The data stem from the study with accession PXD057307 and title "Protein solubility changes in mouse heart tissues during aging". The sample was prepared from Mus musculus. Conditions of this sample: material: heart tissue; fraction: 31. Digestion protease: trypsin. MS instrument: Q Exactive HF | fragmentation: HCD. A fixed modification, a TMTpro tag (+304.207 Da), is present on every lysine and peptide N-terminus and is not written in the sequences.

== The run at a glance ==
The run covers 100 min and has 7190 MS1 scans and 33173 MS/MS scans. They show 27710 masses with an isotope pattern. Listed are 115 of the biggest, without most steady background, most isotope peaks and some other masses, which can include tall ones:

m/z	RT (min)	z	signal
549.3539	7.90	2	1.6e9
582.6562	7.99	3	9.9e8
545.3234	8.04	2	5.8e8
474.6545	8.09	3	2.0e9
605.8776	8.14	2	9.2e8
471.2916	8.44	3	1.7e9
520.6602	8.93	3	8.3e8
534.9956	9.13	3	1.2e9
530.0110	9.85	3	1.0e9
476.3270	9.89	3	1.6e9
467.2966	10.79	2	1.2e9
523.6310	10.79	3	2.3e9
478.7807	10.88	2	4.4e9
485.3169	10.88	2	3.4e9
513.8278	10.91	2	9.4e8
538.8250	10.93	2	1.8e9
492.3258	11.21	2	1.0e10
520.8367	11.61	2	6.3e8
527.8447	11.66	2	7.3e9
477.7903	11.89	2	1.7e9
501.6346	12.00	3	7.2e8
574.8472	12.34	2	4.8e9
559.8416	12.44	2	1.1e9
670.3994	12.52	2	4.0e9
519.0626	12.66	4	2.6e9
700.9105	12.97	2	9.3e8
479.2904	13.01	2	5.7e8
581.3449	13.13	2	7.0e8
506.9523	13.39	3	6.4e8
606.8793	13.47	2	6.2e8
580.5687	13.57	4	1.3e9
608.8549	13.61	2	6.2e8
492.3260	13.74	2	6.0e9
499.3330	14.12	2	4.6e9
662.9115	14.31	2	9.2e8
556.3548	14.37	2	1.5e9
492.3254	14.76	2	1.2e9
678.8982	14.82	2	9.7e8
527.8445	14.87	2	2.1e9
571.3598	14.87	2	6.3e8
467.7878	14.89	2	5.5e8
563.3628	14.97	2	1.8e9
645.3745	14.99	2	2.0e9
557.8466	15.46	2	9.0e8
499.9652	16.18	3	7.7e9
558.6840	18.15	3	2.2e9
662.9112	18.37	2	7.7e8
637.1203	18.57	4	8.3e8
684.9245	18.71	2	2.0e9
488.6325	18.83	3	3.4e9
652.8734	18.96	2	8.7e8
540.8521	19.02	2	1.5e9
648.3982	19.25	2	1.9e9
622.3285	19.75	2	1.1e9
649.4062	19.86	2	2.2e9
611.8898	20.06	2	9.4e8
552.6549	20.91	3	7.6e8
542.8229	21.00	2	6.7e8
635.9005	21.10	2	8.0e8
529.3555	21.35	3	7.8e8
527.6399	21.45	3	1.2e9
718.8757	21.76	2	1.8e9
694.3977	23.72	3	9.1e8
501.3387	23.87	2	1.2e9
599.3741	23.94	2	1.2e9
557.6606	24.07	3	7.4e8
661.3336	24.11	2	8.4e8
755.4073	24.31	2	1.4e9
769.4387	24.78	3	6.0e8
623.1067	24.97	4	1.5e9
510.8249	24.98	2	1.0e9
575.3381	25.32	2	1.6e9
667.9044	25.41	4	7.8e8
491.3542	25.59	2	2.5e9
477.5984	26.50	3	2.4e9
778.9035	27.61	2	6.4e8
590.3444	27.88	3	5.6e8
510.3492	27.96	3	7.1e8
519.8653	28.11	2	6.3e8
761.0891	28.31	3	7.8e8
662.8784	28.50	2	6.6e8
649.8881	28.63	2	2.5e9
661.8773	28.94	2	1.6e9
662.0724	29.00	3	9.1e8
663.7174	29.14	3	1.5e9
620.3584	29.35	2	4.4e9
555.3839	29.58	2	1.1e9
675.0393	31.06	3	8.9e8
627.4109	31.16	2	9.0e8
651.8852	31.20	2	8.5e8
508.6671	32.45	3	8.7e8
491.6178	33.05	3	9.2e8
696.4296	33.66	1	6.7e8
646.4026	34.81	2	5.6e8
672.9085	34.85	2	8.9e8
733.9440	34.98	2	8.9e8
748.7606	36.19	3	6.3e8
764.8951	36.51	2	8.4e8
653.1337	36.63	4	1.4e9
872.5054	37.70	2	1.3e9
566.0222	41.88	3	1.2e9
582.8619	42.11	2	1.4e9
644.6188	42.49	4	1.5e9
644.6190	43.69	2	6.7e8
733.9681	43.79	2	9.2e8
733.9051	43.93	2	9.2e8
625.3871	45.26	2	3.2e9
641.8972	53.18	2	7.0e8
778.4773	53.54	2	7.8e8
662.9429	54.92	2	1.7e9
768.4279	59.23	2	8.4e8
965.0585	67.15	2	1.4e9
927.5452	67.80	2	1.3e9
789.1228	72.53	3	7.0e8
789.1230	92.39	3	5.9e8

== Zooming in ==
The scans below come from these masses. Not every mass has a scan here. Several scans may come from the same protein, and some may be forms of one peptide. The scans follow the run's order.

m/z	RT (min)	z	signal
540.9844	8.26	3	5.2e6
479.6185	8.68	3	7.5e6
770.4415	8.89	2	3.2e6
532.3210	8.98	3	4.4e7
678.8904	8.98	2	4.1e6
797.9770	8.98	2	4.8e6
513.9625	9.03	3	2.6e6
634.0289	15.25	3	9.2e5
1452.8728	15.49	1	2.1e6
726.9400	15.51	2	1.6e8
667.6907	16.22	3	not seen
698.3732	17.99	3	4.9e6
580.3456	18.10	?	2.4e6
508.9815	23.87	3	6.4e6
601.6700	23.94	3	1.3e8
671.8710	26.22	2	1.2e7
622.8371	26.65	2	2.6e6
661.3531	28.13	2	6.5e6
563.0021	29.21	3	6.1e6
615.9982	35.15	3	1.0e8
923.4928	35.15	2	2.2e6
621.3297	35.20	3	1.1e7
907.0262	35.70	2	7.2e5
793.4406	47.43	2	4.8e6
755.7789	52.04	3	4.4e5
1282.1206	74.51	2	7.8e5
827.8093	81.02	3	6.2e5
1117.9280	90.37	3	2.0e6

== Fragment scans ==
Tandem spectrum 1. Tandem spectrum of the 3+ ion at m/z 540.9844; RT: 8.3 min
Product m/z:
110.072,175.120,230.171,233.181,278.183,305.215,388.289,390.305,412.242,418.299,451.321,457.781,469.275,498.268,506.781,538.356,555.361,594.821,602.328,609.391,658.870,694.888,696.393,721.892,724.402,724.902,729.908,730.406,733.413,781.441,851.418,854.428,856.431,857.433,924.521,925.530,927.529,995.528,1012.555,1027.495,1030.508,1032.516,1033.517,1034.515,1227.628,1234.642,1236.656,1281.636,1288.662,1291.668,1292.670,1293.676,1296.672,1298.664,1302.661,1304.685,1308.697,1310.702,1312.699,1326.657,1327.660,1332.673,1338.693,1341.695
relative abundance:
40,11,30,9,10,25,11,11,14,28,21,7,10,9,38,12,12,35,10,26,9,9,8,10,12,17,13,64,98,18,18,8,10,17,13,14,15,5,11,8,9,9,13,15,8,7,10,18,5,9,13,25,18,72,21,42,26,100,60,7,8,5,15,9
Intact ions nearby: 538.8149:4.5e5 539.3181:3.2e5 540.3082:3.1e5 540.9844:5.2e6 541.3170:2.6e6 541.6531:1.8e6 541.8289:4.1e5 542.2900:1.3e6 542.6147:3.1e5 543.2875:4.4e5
Hits: {"LHERGDASK": "secure, 99%"}
Matched peaks:
110.072	imm H
278.183	b2^2
305.215	cleaved tag
390.305	a1
412.242	b4-NH3^2
418.299	b1
451.321	y1
469.275	y6^2
498.268	b6-NH3^2
506.781	b6^2
538.356	y2
555.361	b2
602.328	y8^2
609.391	y3
781.441	y5
995.528	b6-NH3
1012.555	b6

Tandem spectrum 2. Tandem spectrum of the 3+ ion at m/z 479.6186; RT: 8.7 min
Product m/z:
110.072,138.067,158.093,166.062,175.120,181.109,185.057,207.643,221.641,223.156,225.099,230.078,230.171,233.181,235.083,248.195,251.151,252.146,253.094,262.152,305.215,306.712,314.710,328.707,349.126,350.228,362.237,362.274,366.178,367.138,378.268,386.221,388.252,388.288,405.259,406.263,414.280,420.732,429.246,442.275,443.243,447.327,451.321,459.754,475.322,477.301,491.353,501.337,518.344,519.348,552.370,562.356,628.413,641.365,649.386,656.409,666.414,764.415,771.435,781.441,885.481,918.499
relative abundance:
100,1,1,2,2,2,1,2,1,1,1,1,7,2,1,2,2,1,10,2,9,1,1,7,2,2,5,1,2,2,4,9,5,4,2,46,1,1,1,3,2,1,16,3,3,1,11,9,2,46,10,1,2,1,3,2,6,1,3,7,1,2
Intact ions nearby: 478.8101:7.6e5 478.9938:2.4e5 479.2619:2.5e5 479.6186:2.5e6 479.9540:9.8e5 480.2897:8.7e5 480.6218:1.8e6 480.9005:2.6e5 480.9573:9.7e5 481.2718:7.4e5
Hits: {"TIHDNTK": "secure, 99%"}
Matched peaks:
110.072	imm H
223.156	int IH-CO
225.099	int HD-CO
230.078	int DN
251.151	int IH
253.094	int HD
305.215	cleaved tag
328.707	b3^2
366.178	int IHD
367.138	int HDN
378.268	a1
386.221	b4^2
406.263	b1
443.243	b5^2
451.321	y1
459.754	y5^2
491.353	a2
501.337	b2-H2O
519.348	b2
552.370	y2
628.413	a3
649.386	y3-NH3
656.409	b3
666.414	y3
764.415	y4-NH3
771.435	b4
781.441	y4
885.481	b5
918.499	y5

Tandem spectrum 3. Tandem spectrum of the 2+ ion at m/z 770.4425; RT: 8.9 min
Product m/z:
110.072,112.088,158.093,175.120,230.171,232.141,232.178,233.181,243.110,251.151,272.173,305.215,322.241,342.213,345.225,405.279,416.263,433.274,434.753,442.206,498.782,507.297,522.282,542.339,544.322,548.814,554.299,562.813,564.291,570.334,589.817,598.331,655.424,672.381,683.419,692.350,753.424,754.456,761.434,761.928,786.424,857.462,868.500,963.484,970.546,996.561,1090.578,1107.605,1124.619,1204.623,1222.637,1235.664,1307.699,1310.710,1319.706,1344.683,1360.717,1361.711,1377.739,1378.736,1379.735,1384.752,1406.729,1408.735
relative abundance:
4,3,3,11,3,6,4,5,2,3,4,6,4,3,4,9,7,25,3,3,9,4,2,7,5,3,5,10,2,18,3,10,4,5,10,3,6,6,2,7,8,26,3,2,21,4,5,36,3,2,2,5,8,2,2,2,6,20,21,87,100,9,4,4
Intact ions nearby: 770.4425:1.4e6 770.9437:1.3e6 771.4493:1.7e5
Hits: {"QHLANQQALGR": "secure, 99%"}
Matched peaks:
110.072	imm H
112.088	imm R-NH3
158.093	y1-NH3
175.120	y1
232.141	y2
243.110	int NQ
251.151	int HL
305.215	cleaved tag
345.225	y3
405.279	a1
416.263	y4
433.274	b1
434.753	b5^2
442.206	int ANQQ
498.782	b6^2
542.339	a2
544.322	y5
562.813	b7^2
570.334	b2
589.817	b8-NH3^2
598.331	b8^2
655.424	a3
672.381	y6
683.419	b3
754.456	b4
761.434	prec-H2O^2
761.928	prec-NH3^2
786.424	y7
857.462	y8
868.500	b5
970.546	y9
996.561	b6
1090.578	y10-NH3
1107.605	y10
1124.619	b7

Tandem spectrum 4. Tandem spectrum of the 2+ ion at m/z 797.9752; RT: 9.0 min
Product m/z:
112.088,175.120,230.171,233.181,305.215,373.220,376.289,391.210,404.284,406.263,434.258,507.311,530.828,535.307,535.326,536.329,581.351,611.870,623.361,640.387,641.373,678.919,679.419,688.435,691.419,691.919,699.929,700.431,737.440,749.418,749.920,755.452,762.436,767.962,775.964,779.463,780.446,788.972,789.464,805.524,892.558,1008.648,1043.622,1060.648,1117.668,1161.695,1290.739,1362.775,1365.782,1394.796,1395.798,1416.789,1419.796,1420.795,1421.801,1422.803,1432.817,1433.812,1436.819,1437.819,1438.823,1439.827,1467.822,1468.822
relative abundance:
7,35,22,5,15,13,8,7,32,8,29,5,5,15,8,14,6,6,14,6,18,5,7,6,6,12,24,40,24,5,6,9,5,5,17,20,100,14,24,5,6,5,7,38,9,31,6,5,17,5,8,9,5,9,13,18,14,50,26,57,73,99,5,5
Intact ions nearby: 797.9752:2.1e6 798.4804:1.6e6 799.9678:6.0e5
Hits: {"ETPASKPTR": "secure, 99%"}
Matched peaks:
112.088	imm R-NH3
175.120	y1
305.215	cleaved tag
373.220	y3
406.263	a1
434.258	b1
507.311	a2
530.828	y7^2
535.307	b2
581.351	y8^2
611.870	b6^2
688.435	int PASK
788.972	prec-H2O^2
789.464	prec-NH3^2
805.524	y4
892.558	y5
1043.622	y7-NH3
1060.648	y7
1161.695	y8

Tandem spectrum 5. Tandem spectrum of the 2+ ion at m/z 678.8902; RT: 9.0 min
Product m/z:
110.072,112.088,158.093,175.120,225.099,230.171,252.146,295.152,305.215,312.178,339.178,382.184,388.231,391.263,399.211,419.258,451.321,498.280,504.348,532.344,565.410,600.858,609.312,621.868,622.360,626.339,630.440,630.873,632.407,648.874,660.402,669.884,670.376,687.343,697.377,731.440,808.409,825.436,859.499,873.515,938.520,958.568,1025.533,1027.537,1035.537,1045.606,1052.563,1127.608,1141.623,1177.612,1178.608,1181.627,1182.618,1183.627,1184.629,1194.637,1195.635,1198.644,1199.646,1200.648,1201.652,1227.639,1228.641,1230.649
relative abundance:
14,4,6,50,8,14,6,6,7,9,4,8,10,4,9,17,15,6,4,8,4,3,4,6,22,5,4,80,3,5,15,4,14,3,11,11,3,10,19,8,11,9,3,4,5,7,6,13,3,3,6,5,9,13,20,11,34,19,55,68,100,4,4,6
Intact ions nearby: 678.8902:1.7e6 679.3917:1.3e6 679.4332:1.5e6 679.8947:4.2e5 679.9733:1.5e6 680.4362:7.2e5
Hits: {"NLQAQVSHR": "secure, 99%"}
Matched peaks:
110.072	imm H
112.088	imm R-NH3
158.093	y1-NH3
175.120	y1
295.152	y2-NH3
305.215	cleaved tag
312.178	y2
382.184	y3-NH3
391.263	a1
399.211	y3
419.258	b1
498.280	y4
504.348	a2
532.344	b2
609.312	y5-NH3
626.339	y5
632.407	a3
660.402	b3
669.884	prec-H2O^2
670.376	prec-NH3^2
697.377	y6
731.440	b4
808.409	y7-NH3
825.436	y7
859.499	b5
938.520	y8
958.568	b6
1045.606	b7

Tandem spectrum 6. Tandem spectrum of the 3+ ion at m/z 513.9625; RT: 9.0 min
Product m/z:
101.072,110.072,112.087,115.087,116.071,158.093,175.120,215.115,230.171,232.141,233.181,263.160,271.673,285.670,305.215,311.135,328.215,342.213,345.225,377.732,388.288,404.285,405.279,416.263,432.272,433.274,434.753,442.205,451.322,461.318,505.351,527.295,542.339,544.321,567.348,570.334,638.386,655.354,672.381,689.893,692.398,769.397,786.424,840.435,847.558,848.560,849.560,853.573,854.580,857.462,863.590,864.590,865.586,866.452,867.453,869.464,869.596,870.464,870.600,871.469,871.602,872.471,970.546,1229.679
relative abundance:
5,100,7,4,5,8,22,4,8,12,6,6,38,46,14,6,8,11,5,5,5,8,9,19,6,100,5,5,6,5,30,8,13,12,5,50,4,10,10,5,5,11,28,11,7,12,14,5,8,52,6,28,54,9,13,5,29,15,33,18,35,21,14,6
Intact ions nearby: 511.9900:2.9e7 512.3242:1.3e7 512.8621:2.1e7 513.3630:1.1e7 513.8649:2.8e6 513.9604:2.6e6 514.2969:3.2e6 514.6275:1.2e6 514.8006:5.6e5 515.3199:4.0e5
Same neutral mass as scan 3, at another charge and at about the same time. Recurring here: scan 3's y2, y3, y4, y5, y6, y7, y8 and y9.
Hits: {"QHLANQQALGR": "secure, 99%"}
Matched peaks:
101.072	imm Q
110.072	imm H
112.087	imm R-NH3
158.093	y1-NH3
175.120	y1
215.115	y2-NH3
232.141	y2
285.670	b2^2
305.215	cleaved tag
342.213	b3^2
345.225	y3
377.732	b4^2
405.279	a1
416.263	y4
433.274	b1
434.753	b5^2
442.205	int ANQQ
527.295	y5-NH3
542.339	a2
544.321	y5
570.334	b2
655.354	y6-NH3
672.381	y6
769.397	y7-NH3
786.424	y7
840.435	y8-NH3
857.462	y8
970.546	y9

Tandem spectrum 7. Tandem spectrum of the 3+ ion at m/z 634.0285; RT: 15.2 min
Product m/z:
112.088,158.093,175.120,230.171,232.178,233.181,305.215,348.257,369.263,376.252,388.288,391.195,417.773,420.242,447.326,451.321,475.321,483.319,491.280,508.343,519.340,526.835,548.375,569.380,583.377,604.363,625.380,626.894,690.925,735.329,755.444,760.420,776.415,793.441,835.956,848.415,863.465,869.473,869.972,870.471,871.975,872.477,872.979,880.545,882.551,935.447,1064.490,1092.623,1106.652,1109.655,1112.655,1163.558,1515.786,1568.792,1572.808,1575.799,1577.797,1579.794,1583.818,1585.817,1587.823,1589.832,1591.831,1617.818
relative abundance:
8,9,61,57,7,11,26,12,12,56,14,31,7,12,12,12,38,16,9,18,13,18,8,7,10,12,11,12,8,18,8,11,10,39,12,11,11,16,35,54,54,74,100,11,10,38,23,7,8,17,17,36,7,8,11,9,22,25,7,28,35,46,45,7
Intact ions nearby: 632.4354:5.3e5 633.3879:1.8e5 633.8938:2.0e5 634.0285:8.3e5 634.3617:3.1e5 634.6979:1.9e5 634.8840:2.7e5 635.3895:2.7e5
Hits: {"KVESLSQESER": "secure, 99%"}
Matched peaks:
112.088	imm R-NH3
158.093	y1-NH3
175.120	y1
305.215	cleaved tag
369.263	b1^2
391.195	y3
483.319	b3^2
526.835	b4^2
583.377	b5^2
626.894	b6^2
690.925	b7^2
735.329	y6
755.444	b8^2
848.415	y7
935.447	y8
1064.490	y9
1163.558	y10

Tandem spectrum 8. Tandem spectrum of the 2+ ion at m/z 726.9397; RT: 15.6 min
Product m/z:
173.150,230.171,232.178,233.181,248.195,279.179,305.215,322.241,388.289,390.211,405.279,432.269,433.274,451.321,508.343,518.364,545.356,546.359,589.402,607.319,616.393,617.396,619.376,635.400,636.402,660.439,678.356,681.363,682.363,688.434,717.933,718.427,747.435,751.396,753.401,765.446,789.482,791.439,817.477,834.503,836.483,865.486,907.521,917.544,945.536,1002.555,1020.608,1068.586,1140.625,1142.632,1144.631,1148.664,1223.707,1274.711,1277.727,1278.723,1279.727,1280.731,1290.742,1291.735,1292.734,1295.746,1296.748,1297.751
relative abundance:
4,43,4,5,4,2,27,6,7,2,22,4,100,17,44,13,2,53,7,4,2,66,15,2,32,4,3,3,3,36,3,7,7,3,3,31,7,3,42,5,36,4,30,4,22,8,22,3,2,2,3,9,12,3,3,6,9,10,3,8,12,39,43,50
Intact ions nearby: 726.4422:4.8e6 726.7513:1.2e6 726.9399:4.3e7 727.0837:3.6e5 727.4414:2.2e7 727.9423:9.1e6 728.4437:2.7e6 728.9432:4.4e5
Hits: {"QLAAEQGK": "secure, 99%"}
Matched peaks:
305.215	cleaved tag
405.279	a1
433.274	b1
451.321	y1
508.343	y2
518.364	a2
546.359	b2
589.402	a3
617.396	b3
619.376	y3-NH3
636.402	y3
660.439	a4
688.434	b4
717.933	prec-H2O^2
718.427	prec-NH3^2
747.435	y4-H2O
765.446	y4
789.482	a5
817.477	b5
836.483	y5
907.521	y6
917.544	a6
945.536	b6
1002.555	b7
1020.608	y7

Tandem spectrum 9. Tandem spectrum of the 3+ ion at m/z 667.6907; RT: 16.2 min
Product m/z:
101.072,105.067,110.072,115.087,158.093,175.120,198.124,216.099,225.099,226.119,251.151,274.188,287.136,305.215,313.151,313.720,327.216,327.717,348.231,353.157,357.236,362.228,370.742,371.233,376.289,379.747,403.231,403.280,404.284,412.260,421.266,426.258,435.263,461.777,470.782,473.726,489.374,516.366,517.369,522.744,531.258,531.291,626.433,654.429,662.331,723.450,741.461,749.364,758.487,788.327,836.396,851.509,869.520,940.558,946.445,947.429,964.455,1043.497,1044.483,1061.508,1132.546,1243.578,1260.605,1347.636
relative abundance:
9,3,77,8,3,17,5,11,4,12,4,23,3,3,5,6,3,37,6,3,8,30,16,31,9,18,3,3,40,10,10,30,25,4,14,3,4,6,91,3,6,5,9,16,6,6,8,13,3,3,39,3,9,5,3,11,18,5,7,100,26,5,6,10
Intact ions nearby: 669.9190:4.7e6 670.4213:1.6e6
Hits: {"VLHSQAPQSSMQEVR": "secure, 99%"}
Matched peaks:
101.072	imm Q
110.072	imm H
158.093	y1-NH3
175.120	y1
198.124	int PQ-CO
216.099	int SQ
225.099	int HS
226.119	int PQ
251.151	int LH
274.188	y2
287.136	int SQA
305.215	cleaved tag
313.151	int PQS
327.717	b3^2
353.157	int HSQ
362.228	b4-H2O^2
371.233	b4^2
376.289	a1
403.231	y3
404.284	b1
426.258	b5-H2O^2
435.263	b5^2
461.777	b6-H2O^2
470.782	b6^2
473.726	y8-H2O^2
489.374	a2
517.369	b2
522.744	y9-NH3^2
531.258	y9^2
531.291	y4
626.433	a3
654.429	b3
662.331	y5
723.450	b4-H2O
741.461	b4
749.364	y6
836.396	y7
851.509	b5-H2O
869.520	b5
940.558	b6
946.445	y8-H2O
947.429	y8-NH3
964.455	y8
1043.497	y9-H2O
1044.483	y9-NH3
1061.508	y9
1132.546	y10
1243.578	y11-NH3
1260.605	y11
1347.636	y12

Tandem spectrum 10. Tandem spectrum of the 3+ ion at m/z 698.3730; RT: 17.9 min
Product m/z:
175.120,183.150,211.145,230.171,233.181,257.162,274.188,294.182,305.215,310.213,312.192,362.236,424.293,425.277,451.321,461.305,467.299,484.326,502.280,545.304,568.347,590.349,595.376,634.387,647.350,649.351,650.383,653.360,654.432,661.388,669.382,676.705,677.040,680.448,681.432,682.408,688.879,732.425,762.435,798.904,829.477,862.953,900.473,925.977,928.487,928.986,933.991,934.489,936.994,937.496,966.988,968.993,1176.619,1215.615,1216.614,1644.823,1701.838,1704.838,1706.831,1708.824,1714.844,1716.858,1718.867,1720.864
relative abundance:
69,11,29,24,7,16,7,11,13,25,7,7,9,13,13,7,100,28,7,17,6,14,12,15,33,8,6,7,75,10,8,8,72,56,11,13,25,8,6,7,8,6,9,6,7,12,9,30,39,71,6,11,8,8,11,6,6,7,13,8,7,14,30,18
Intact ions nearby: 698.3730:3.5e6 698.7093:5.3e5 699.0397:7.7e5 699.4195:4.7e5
Hits: {"GVEAARDNM(+15.99)FSGSK": "probable, 90%"}
Matched peaks:
305.215	cleaved tag
362.236	b1
451.321	y1
461.305	b2
502.280	b7^2
590.349	b3
595.376	y3
661.388	b4
677.040	prec-CH4SO^3
682.408	y4
732.425	b5
829.477	y5
1714.844	y13-NH3

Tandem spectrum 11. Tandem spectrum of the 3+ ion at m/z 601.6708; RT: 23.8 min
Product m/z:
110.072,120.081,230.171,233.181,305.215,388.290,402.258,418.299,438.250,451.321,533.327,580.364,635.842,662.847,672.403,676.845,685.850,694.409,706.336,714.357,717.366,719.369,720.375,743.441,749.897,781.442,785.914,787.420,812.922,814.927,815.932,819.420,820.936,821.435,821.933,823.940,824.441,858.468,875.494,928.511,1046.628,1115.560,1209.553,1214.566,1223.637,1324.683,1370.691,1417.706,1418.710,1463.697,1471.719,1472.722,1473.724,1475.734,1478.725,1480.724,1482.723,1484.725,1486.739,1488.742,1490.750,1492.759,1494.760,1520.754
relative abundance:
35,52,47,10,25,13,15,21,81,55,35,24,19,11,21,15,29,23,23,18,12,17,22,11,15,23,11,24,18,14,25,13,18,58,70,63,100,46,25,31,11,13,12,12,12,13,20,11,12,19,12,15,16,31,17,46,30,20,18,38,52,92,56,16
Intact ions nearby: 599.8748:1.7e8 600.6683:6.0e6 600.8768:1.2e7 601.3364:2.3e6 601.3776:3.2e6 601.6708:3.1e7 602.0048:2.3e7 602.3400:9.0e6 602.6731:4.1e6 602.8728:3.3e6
Hits: {"IDRADFSNEK": "secure, 99%"}
Matched peaks:
120.081	imm F
305.215	cleaved tag
418.299	b1
438.250	b5^2
451.321	y1
533.327	b2
580.364	y2
635.842	y8^2
672.403	b3-NH3
676.845	b9^2
694.409	y3
743.441	b4-NH3
781.442	y4
858.468	b5-NH3
875.494	b5
928.511	y5
1223.637	b8

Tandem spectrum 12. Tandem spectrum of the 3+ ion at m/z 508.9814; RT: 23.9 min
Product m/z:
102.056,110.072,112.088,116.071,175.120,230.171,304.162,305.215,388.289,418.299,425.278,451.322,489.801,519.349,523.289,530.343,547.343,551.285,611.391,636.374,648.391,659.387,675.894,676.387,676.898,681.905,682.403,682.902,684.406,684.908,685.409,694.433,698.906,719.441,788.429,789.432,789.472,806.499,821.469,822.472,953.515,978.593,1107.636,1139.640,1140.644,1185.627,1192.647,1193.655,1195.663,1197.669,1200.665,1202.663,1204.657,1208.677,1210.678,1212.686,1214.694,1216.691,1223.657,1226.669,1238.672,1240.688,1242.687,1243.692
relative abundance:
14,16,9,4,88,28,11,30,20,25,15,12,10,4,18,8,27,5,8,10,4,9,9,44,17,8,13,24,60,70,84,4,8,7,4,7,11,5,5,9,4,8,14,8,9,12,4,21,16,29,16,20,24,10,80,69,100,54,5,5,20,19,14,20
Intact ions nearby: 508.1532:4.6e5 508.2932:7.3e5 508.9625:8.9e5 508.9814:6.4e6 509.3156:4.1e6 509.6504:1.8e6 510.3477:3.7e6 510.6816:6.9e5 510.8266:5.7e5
Hits: {"LEEIKER": "probable, 85%", "LEELKER": "outside chance, 10%"}
The sequence fits with Ile and with Leu.
Matched peaks, taking the likeliest candidate:
102.056	imm E
112.088	imm R-NH3
175.120	y1
304.162	y2
305.215	cleaved tag
418.299	b1
425.278	y4^2
489.801	y5^2
519.349	a2
547.343	b2
611.391	b5^2
648.391	a3
676.387	b3
719.441	y3-NH3
789.472	b4
978.593	y5
1107.636	y6

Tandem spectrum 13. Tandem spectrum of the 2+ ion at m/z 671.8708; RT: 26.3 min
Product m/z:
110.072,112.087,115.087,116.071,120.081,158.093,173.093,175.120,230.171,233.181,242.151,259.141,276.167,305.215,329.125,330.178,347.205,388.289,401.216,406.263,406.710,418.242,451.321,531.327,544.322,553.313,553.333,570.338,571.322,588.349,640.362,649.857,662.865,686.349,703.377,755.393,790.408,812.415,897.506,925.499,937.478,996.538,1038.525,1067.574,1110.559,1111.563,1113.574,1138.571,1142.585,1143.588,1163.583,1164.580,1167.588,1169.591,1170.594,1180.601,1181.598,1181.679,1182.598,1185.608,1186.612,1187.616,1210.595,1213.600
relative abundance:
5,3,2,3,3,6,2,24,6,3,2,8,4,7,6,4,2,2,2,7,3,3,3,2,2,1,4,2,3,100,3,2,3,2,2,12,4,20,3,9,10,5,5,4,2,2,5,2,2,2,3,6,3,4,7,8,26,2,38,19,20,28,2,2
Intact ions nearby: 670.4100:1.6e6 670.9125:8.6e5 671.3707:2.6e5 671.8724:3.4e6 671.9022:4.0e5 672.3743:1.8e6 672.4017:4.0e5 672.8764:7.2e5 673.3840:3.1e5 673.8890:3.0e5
Hits: {"TFSDGLAATR": "secure, 99%"}
Matched peaks:
112.087	imm R-NH3
120.081	imm F
158.093	y1-NH3
173.093	int AT
175.120	y1
242.151	int GLA
259.141	y2-NH3
276.167	y2
305.215	cleaved tag
330.178	y3-NH3
347.205	y3
401.216	y4-NH3
406.263	b1
418.242	y4
531.327	y5
553.333	b2
570.338	y6-H2O
571.322	y6-NH3
588.349	y6
640.362	b3
662.865	prec-H2O^2
686.349	y7-NH3
703.377	y7
755.393	b4
790.408	y8
812.415	b5
897.506	a6
925.499	b6
937.478	y9
996.538	b7
1067.574	b8

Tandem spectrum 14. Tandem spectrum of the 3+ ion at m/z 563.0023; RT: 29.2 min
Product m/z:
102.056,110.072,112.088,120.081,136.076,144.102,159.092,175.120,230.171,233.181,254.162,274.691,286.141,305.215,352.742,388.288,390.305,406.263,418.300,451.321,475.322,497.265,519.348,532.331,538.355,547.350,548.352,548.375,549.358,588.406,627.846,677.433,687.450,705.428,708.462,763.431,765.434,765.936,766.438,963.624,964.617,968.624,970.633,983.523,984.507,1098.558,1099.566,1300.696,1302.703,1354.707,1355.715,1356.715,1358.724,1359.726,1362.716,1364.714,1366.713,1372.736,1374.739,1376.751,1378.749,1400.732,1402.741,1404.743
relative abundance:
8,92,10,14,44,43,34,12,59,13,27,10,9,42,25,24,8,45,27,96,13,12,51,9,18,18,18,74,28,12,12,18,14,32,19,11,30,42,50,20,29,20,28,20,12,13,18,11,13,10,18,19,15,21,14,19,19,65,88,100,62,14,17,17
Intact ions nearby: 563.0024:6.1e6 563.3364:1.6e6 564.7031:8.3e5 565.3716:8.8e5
Hits: {"TLWYDRPK": "secure, 99%"}
Matched peaks:
112.088	imm R-NH3
136.076	imm Y
159.092	imm W
274.691	y2^2
305.215	cleaved tag
352.742	y3^2
406.263	b1
451.321	y1
519.348	b2
548.375	y2
677.433	a3
687.450	y3-NH3
705.428	b3
983.523	b5

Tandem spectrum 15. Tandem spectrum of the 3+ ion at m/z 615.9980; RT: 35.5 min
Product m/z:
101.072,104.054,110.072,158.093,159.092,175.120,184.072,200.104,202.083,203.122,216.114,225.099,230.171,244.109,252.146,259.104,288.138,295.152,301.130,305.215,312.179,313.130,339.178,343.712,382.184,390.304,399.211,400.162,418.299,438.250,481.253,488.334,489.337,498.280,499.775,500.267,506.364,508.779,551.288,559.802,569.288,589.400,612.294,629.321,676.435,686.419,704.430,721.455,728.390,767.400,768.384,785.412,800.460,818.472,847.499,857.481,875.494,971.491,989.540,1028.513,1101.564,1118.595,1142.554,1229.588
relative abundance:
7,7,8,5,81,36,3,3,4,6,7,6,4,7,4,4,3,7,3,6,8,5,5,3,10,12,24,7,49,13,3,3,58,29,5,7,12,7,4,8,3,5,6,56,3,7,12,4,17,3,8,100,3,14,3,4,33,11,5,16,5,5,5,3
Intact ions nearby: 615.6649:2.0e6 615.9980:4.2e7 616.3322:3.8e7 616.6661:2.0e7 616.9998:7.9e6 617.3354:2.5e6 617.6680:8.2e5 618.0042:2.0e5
Hits: {"LAQSNGWGVMVSHR": "secure, 99%"}
Matched peaks:
101.072	imm Q
104.054	imm M
110.072	imm H
158.093	y1-NH3
159.092	imm W
175.120	y1
184.072	int SN-H2O
200.104	int AQ
202.083	int SN
216.114	int GW-CO
225.099	int SH
244.109	int GW
259.104	int SNG
288.138	int GVM
295.152	y2-NH3
301.130	int GWG
305.215	cleaved tag
312.179	y2
382.184	y3-NH3
390.304	a1
399.211	y3
418.299	b1
481.253	y4-NH3
489.337	b2
498.280	y4
589.400	a3
612.294	y5-NH3
629.321	y5
676.435	a4
686.419	b4-H2O
704.430	b4
728.390	y6
767.400	y7-H2O
768.384	y7-NH3
785.412	y7
800.460	b5-H2O
818.472	b5
847.499	a6
857.481	b6-H2O
875.494	b6
971.491	y8
1028.513	y9
1101.564	b8-NH3
1118.595	b8
1142.554	y10
1229.588	y11

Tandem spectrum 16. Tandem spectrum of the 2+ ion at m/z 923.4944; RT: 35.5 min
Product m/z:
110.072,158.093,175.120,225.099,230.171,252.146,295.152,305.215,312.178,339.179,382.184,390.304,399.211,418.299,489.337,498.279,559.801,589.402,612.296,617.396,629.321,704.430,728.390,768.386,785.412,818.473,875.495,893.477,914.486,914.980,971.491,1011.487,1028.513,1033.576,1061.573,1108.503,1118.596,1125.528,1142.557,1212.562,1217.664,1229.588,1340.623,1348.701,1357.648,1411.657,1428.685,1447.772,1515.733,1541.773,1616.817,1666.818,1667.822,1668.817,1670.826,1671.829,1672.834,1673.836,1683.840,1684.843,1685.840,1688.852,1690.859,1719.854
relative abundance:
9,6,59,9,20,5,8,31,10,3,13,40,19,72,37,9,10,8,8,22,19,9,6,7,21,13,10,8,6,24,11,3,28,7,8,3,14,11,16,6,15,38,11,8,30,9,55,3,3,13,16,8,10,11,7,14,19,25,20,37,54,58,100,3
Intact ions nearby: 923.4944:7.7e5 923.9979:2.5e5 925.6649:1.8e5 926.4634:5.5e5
Same neutral mass as scan 15, at another charge and at about the same time. The peaks in common include scan 15's y4, y5, y6, y7, y8, y9, y10 and y11.
Hits: {"LAQSNGWGVMVSHR": "secure, 99%"}
Matched peaks:
110.072	imm H
158.093	y1-NH3
175.120	y1
225.099	int SH
295.152	y2-NH3
305.215	cleaved tag
312.178	y2
382.184	y3-NH3
390.304	a1
399.211	y3
418.299	b1
489.337	b2
498.279	y4
589.402	a3
612.296	y5-NH3
617.396	b3
629.321	y5
704.430	b4
728.390	y6
768.386	y7-NH3
785.412	y7
818.473	b5
875.495	b6
914.486	prec-H2O^2
914.980	prec-NH3^2
971.491	y8
1011.487	y9-NH3
1028.513	y9
1033.576	a7
1061.573	b7
1118.596	b8
1125.528	y10-NH3
1142.557	y10
1212.562	y11-NH3
1217.664	b9
1229.588	y11
1340.623	y12-NH3
1348.701	b10
1357.648	y12
1411.657	y13-NH3
1428.685	y13
1447.772	b11

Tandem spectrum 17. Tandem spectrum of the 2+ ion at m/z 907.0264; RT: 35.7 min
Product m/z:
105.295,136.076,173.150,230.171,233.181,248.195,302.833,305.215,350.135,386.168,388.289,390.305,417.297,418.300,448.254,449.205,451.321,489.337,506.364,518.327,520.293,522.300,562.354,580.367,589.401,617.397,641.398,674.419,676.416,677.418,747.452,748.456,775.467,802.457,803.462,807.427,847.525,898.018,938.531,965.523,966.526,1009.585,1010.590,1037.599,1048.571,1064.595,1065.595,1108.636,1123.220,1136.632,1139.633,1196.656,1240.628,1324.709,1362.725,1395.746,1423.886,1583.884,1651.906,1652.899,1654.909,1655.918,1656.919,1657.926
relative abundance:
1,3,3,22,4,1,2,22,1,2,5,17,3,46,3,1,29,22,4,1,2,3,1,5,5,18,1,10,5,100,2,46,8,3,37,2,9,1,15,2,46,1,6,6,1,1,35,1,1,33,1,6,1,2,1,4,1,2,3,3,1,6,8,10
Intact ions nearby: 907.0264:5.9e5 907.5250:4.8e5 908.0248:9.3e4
Hits: {"LAQGEYVAPEK": "secure, 99%"}
Matched peaks:
136.076	imm Y
305.215	cleaved tag
350.135	int GEY
386.168	int AQGE
390.305	a1
418.300	b1
449.205	int GEYV
451.321	y1
489.337	b2
562.354	y2-H2O
580.367	y2
589.401	a3
617.397	b3
674.419	b4
677.418	y3
748.456	y4
775.467	a5
803.462	b5
847.525	y5
898.018	prec-H2O^2
938.531	a6
966.526	b6
1010.590	y6
1037.599	a7
1048.571	b7-NH3
1065.595	b7
1108.636	a8
1136.632	b8
1139.633	y7
1196.656	y8
1324.709	y9
1362.725	b10
1395.746	y10

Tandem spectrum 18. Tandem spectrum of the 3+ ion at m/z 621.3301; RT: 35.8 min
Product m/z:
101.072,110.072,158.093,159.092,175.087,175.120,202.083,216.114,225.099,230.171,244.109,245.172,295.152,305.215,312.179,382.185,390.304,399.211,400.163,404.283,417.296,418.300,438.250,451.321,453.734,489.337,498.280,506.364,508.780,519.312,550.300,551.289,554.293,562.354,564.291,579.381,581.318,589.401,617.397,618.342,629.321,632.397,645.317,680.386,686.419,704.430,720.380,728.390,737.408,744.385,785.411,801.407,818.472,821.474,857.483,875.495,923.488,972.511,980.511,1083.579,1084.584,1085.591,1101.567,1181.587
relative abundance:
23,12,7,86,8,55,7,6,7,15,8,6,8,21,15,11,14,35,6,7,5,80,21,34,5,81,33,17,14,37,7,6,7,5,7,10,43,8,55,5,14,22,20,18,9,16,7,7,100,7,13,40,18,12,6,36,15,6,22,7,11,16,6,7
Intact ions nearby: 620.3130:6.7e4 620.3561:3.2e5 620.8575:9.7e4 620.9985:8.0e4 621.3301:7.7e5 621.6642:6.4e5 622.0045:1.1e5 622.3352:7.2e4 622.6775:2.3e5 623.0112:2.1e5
Against scan 16, this peptide measures about 15.99 Da heavier. Shared peaks include scan 16's b3, b4, b5, b6, y1, y2, y3 and y4. Shifted by that mass: scan 16's y5 to 645.317, y6 to 744.385, y7 to 801.407.
Hits: {"LAQSNGWGVM(+15.99)VSHR": "secure, 99%"}
Matched peaks:
101.072	imm Q
110.072	imm H
158.093	y1-NH3
159.092	imm W
175.120	y1
202.083	int SN
216.114	int GW-CO
225.099	int SH
244.109	int GW
295.152	y2-NH3
305.215	cleaved tag
312.179	y2
382.185	y3-NH3
390.304	a1
399.211	y3
418.300	b1
489.337	b2
498.280	y4
581.318	y5-CH4SO
589.401	a3
617.397	b3
645.317	y5
680.386	y6-CH4SO
686.419	b4-H2O
704.430	b4
737.408	y7-CH4SO
744.385	y6
801.407	y7
818.472	b5
857.483	b6-H2O
875.495	b6
923.488	y8-CH4SO
980.511	y9-CH4SO
1101.567	b8-NH3
1181.587	y11-CH4SO

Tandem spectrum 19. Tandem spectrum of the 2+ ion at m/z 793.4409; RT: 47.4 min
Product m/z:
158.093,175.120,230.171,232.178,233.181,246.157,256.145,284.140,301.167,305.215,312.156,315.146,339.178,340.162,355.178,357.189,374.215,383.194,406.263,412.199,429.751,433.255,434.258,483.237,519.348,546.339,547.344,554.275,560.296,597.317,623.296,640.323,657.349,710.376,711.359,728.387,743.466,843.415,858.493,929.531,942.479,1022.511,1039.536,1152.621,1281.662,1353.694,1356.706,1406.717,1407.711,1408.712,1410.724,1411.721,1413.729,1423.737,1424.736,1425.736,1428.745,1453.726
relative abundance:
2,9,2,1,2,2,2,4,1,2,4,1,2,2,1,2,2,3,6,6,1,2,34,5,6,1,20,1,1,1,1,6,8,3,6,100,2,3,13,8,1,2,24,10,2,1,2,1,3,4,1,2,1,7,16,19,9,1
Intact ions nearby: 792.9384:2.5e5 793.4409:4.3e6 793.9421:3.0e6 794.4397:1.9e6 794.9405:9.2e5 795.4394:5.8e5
Hits: {"EIPVDAPWQAR": "secure, 99%"}
Matched peaks:
158.093	y1-NH3
175.120	y1
246.157	y2
256.145	int PW-CO
284.140	int PW
305.215	cleaved tag
312.156	int PVD
315.146	int WQ
355.178	int APW
357.189	y3-NH3
374.215	y3
383.194	int PVDA
406.263	a1
412.199	int PWQ
434.258	b1
483.237	int APWQ
519.348	a2
547.344	b2
560.296	y4
640.323	y5-NH3
657.349	y5
711.359	y6-NH3
728.387	y6
743.466	b4
843.415	y7
858.493	b5
929.531	b6
942.479	y8
1022.511	y9-NH3
1039.536	y9
1152.621	y10

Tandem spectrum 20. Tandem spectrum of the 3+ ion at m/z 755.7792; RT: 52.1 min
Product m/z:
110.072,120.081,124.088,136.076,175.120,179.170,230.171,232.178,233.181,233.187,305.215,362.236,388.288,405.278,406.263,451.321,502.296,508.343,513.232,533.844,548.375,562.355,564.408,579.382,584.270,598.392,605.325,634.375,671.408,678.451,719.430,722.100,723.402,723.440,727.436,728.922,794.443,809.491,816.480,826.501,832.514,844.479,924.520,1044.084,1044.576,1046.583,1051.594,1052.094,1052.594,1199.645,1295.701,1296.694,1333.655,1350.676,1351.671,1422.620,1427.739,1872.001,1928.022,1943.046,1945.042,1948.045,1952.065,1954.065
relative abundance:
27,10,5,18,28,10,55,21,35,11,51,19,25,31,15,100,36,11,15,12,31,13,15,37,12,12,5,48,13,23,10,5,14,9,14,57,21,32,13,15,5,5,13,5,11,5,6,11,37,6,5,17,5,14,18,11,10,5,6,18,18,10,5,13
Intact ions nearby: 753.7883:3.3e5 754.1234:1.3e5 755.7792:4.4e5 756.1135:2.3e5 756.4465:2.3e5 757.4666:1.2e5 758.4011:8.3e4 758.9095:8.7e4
Hits: {"TLDKFQDMVQK": "secure, 99%"}
Matched peaks:
120.081	imm F
305.215	cleaved tag
406.263	b1
451.321	y1
533.844	b4^2
562.355	y2-NH3
579.382	y2
634.375	b3
671.408	b6^2
678.451	y3
728.922	b7^2
794.443	b8^2
809.491	y4
816.480	y8^2
924.520	y5
1199.645	y7

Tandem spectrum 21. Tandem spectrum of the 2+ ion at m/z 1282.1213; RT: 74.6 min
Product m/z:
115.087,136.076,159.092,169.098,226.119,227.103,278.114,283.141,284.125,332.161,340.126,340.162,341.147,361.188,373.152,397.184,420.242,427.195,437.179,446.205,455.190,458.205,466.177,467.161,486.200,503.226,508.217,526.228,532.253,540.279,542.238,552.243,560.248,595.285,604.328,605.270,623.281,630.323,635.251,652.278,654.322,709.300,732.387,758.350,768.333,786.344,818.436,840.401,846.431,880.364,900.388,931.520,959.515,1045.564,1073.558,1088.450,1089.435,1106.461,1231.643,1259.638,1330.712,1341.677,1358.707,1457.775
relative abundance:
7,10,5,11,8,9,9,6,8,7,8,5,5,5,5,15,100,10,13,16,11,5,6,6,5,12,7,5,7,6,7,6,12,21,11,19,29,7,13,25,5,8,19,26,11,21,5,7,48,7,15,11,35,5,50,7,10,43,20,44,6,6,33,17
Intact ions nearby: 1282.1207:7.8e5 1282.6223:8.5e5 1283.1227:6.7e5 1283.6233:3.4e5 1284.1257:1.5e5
Hits: {"DPSQNINWVVPEGGGGPAYNGM": "secure, 99%"}
Matched peaks:
136.076	imm Y
159.092	imm W
169.098	int PA
226.119	int GPA
227.103	int PE
278.114	int YN
283.141	int GGPA
284.125	int PEG
332.161	int PAY
341.147	int PEGG
420.242	b1
427.195	int PSQN
446.205	int PAYN
455.190	int PEGGGG
466.177	y4-H2O
467.161	y4-NH3
503.226	int PAYNG
540.279	int PSQNI
604.328	b3
635.251	y6-NH3
652.278	y6
654.322	int PSQNIN
709.300	y7
732.387	b4
818.436	a5
846.431	b5
880.364	y10
931.520	a6
959.515	b6
1045.564	a7
1073.558	b7
1088.450	y12-H2O
1089.435	y12-NH3
1106.461	y12
1231.643	a8
1259.638	b8
1330.712	a9
1341.677	b9-NH3
1358.707	b9
1457.775	b10

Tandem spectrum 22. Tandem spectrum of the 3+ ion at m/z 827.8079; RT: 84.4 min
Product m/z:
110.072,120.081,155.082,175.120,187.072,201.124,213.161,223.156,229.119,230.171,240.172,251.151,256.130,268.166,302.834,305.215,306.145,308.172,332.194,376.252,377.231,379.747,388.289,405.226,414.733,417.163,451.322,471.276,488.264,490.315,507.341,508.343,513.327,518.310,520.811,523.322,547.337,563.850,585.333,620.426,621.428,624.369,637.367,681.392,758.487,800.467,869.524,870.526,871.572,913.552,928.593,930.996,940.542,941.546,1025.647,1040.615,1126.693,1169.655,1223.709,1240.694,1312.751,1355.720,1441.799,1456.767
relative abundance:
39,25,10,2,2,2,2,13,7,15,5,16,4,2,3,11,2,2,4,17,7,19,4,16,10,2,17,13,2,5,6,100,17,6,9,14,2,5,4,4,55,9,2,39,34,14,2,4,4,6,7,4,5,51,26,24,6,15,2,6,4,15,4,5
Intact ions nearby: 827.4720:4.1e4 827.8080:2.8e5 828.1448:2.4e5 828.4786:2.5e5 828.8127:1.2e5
Hits: {"AFTGFIVEADTPGIHIGK": "secure, 99%"}
Matched peaks:
110.072	imm H
120.081	imm F
155.082	int PG
187.072	int AD
201.124	int VE-CO
213.161	int IV
223.156	int IH-CO
229.119	int VE
251.151	int IH
256.130	int TPG
268.166	int PGI
305.215	cleaved tag
306.145	int FTG
308.172	int GIH
376.252	b1
379.747	y4^2
405.226	int PGIH
417.163	int EADT
451.322	y1
508.343	y2
513.327	y7^2
518.310	int PGIHI
523.322	b2
563.850	y8^2
621.428	y3
624.369	b3
681.392	b4
758.487	y4
871.572	y5
913.552	a6
928.593	y6
930.996	b15^2
941.546	b6
1025.647	y7
1040.615	b7
1126.693	y8
1169.655	b8
1223.709	y9-H2O
1240.694	b9
1312.751	y10
1355.720	b10
1441.799	y11
1456.767	b11

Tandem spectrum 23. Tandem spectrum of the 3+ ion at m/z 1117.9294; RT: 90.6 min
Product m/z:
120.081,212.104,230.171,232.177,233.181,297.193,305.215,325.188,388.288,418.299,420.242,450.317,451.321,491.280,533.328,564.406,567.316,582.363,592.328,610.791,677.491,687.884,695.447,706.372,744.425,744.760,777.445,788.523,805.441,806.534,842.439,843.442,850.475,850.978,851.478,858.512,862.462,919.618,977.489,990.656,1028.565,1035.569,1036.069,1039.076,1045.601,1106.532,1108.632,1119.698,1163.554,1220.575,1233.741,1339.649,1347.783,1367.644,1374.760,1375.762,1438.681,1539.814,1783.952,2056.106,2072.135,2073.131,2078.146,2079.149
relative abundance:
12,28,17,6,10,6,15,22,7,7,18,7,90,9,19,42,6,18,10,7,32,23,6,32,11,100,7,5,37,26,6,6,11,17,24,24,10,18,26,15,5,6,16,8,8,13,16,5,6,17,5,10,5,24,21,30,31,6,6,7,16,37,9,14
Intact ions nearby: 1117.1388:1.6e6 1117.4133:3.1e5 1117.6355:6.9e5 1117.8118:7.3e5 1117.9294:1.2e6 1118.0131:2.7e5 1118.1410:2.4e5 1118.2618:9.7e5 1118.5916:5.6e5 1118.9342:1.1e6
Hits: {"DATNVGDEGGFAPNILENNEALELLK": "secure, 99%"}
Matched peaks:
120.081	imm F
212.104	int PN
305.215	cleaved tag
325.188	int PNI
420.242	b1
451.321	y1
491.280	b2
564.406	y2
567.316	int PNILE
592.328	b3
677.491	y3
706.372	b4
777.445	a5
788.523	y4-H2O
805.441	b5
806.534	y4
862.462	b6
919.618	y5
977.489	b7
990.656	y6
1106.532	b8
1119.698	y7
1163.554	b9
1220.575	b10
1233.741	y8
1339.649	a11
1347.783	y9
1367.644	b11
1438.681	b12

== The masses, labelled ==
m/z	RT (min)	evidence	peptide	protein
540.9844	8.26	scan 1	LHERGDASK	Hadh
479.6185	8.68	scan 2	TIHDNTK	Vps13c
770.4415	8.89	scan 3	QHLANQQALGR	Lamb2
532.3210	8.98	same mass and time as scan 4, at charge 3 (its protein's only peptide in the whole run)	ETPASKPTR	Rcsd1 (rests on one peptide)
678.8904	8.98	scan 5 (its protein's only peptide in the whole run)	NLQAQVSHR	Acox1 (rests on one peptide)
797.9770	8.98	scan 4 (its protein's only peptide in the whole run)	ETPASKPTR	Rcsd1 (rests on one peptide)
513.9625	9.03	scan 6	QHLANQQALGR	Lamb2
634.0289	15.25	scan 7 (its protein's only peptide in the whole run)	KVESLSQESER	Chmp7 (rests on one peptide)
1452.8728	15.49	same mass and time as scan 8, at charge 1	QLAAEQGK	Etfdh
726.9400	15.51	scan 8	QLAAEQGK	Etfdh
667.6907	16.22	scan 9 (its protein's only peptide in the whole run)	VLHSQAPQSSMQEVR	Adck1 (rests on one peptide)
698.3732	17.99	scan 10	GVEAARDNM(+15.99)FSGSK	Gpi
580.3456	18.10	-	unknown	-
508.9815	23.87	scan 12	LEEIKER	Vps13c (or a close relative)
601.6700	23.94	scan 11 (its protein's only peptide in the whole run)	IDRADFSNEK	Acyp2 (rests on one peptide)
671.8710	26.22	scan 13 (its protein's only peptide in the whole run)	TFSDGLAATR	Phldb1 (rests on one peptide)
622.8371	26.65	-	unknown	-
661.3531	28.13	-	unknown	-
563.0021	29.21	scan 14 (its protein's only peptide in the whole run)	TLWYDRPK	Ptges3l (rests on one peptide)
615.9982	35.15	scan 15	LAQSNGWGVMVSHR	Eno3 (or a close relative)
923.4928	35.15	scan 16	LAQSNGWGVMVSHR	Eno3 (or a close relative)
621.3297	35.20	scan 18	LAQSNGWGVM(+15.99)VSHR	Eno3 (or a close relative)
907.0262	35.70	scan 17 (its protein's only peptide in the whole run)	LAQGEYVAPEK	Acsl6 (rests on one peptide)
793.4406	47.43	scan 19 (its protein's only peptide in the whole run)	EIPVDAPWQAR	Maoa (rests on one peptide)
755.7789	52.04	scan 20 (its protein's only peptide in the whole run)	TLDKFQDMVQK	Fas (rests on one peptide)
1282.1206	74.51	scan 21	DPSQNINWVVPEGGGGPAYNGM	Etfdh
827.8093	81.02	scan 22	AFTGFIVEADTPGIHIGK	Acadm
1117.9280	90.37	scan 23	DATNVGDEGGFAPNILENNEALELLK	Eno3

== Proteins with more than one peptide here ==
- Scans 2 and 12: 2 peptides of Intermembrane lipid transfer protein VPS13C (Vps13c, Q8BX70). These scans cover residues 666-672 and 1520-1526 of its 3748 residues. 1 of the peptides could also come from a close relative.
- Scans 8 and 21: 2 peptides of Electron transfer flavoprotein-ubiquinone oxidoreductase, mitochondrial (Etfdh, Q921G7). These scans cover residues 88-95 and 595-616 of its 616 residues.
- Scans 15, 16, 18 and 23: 2 peptides of Beta-enolase (Eno3, P21550). These scans cover residues 203-228 and 359-372 of its 434 residues. 1 of the peptides could also come from a close relative.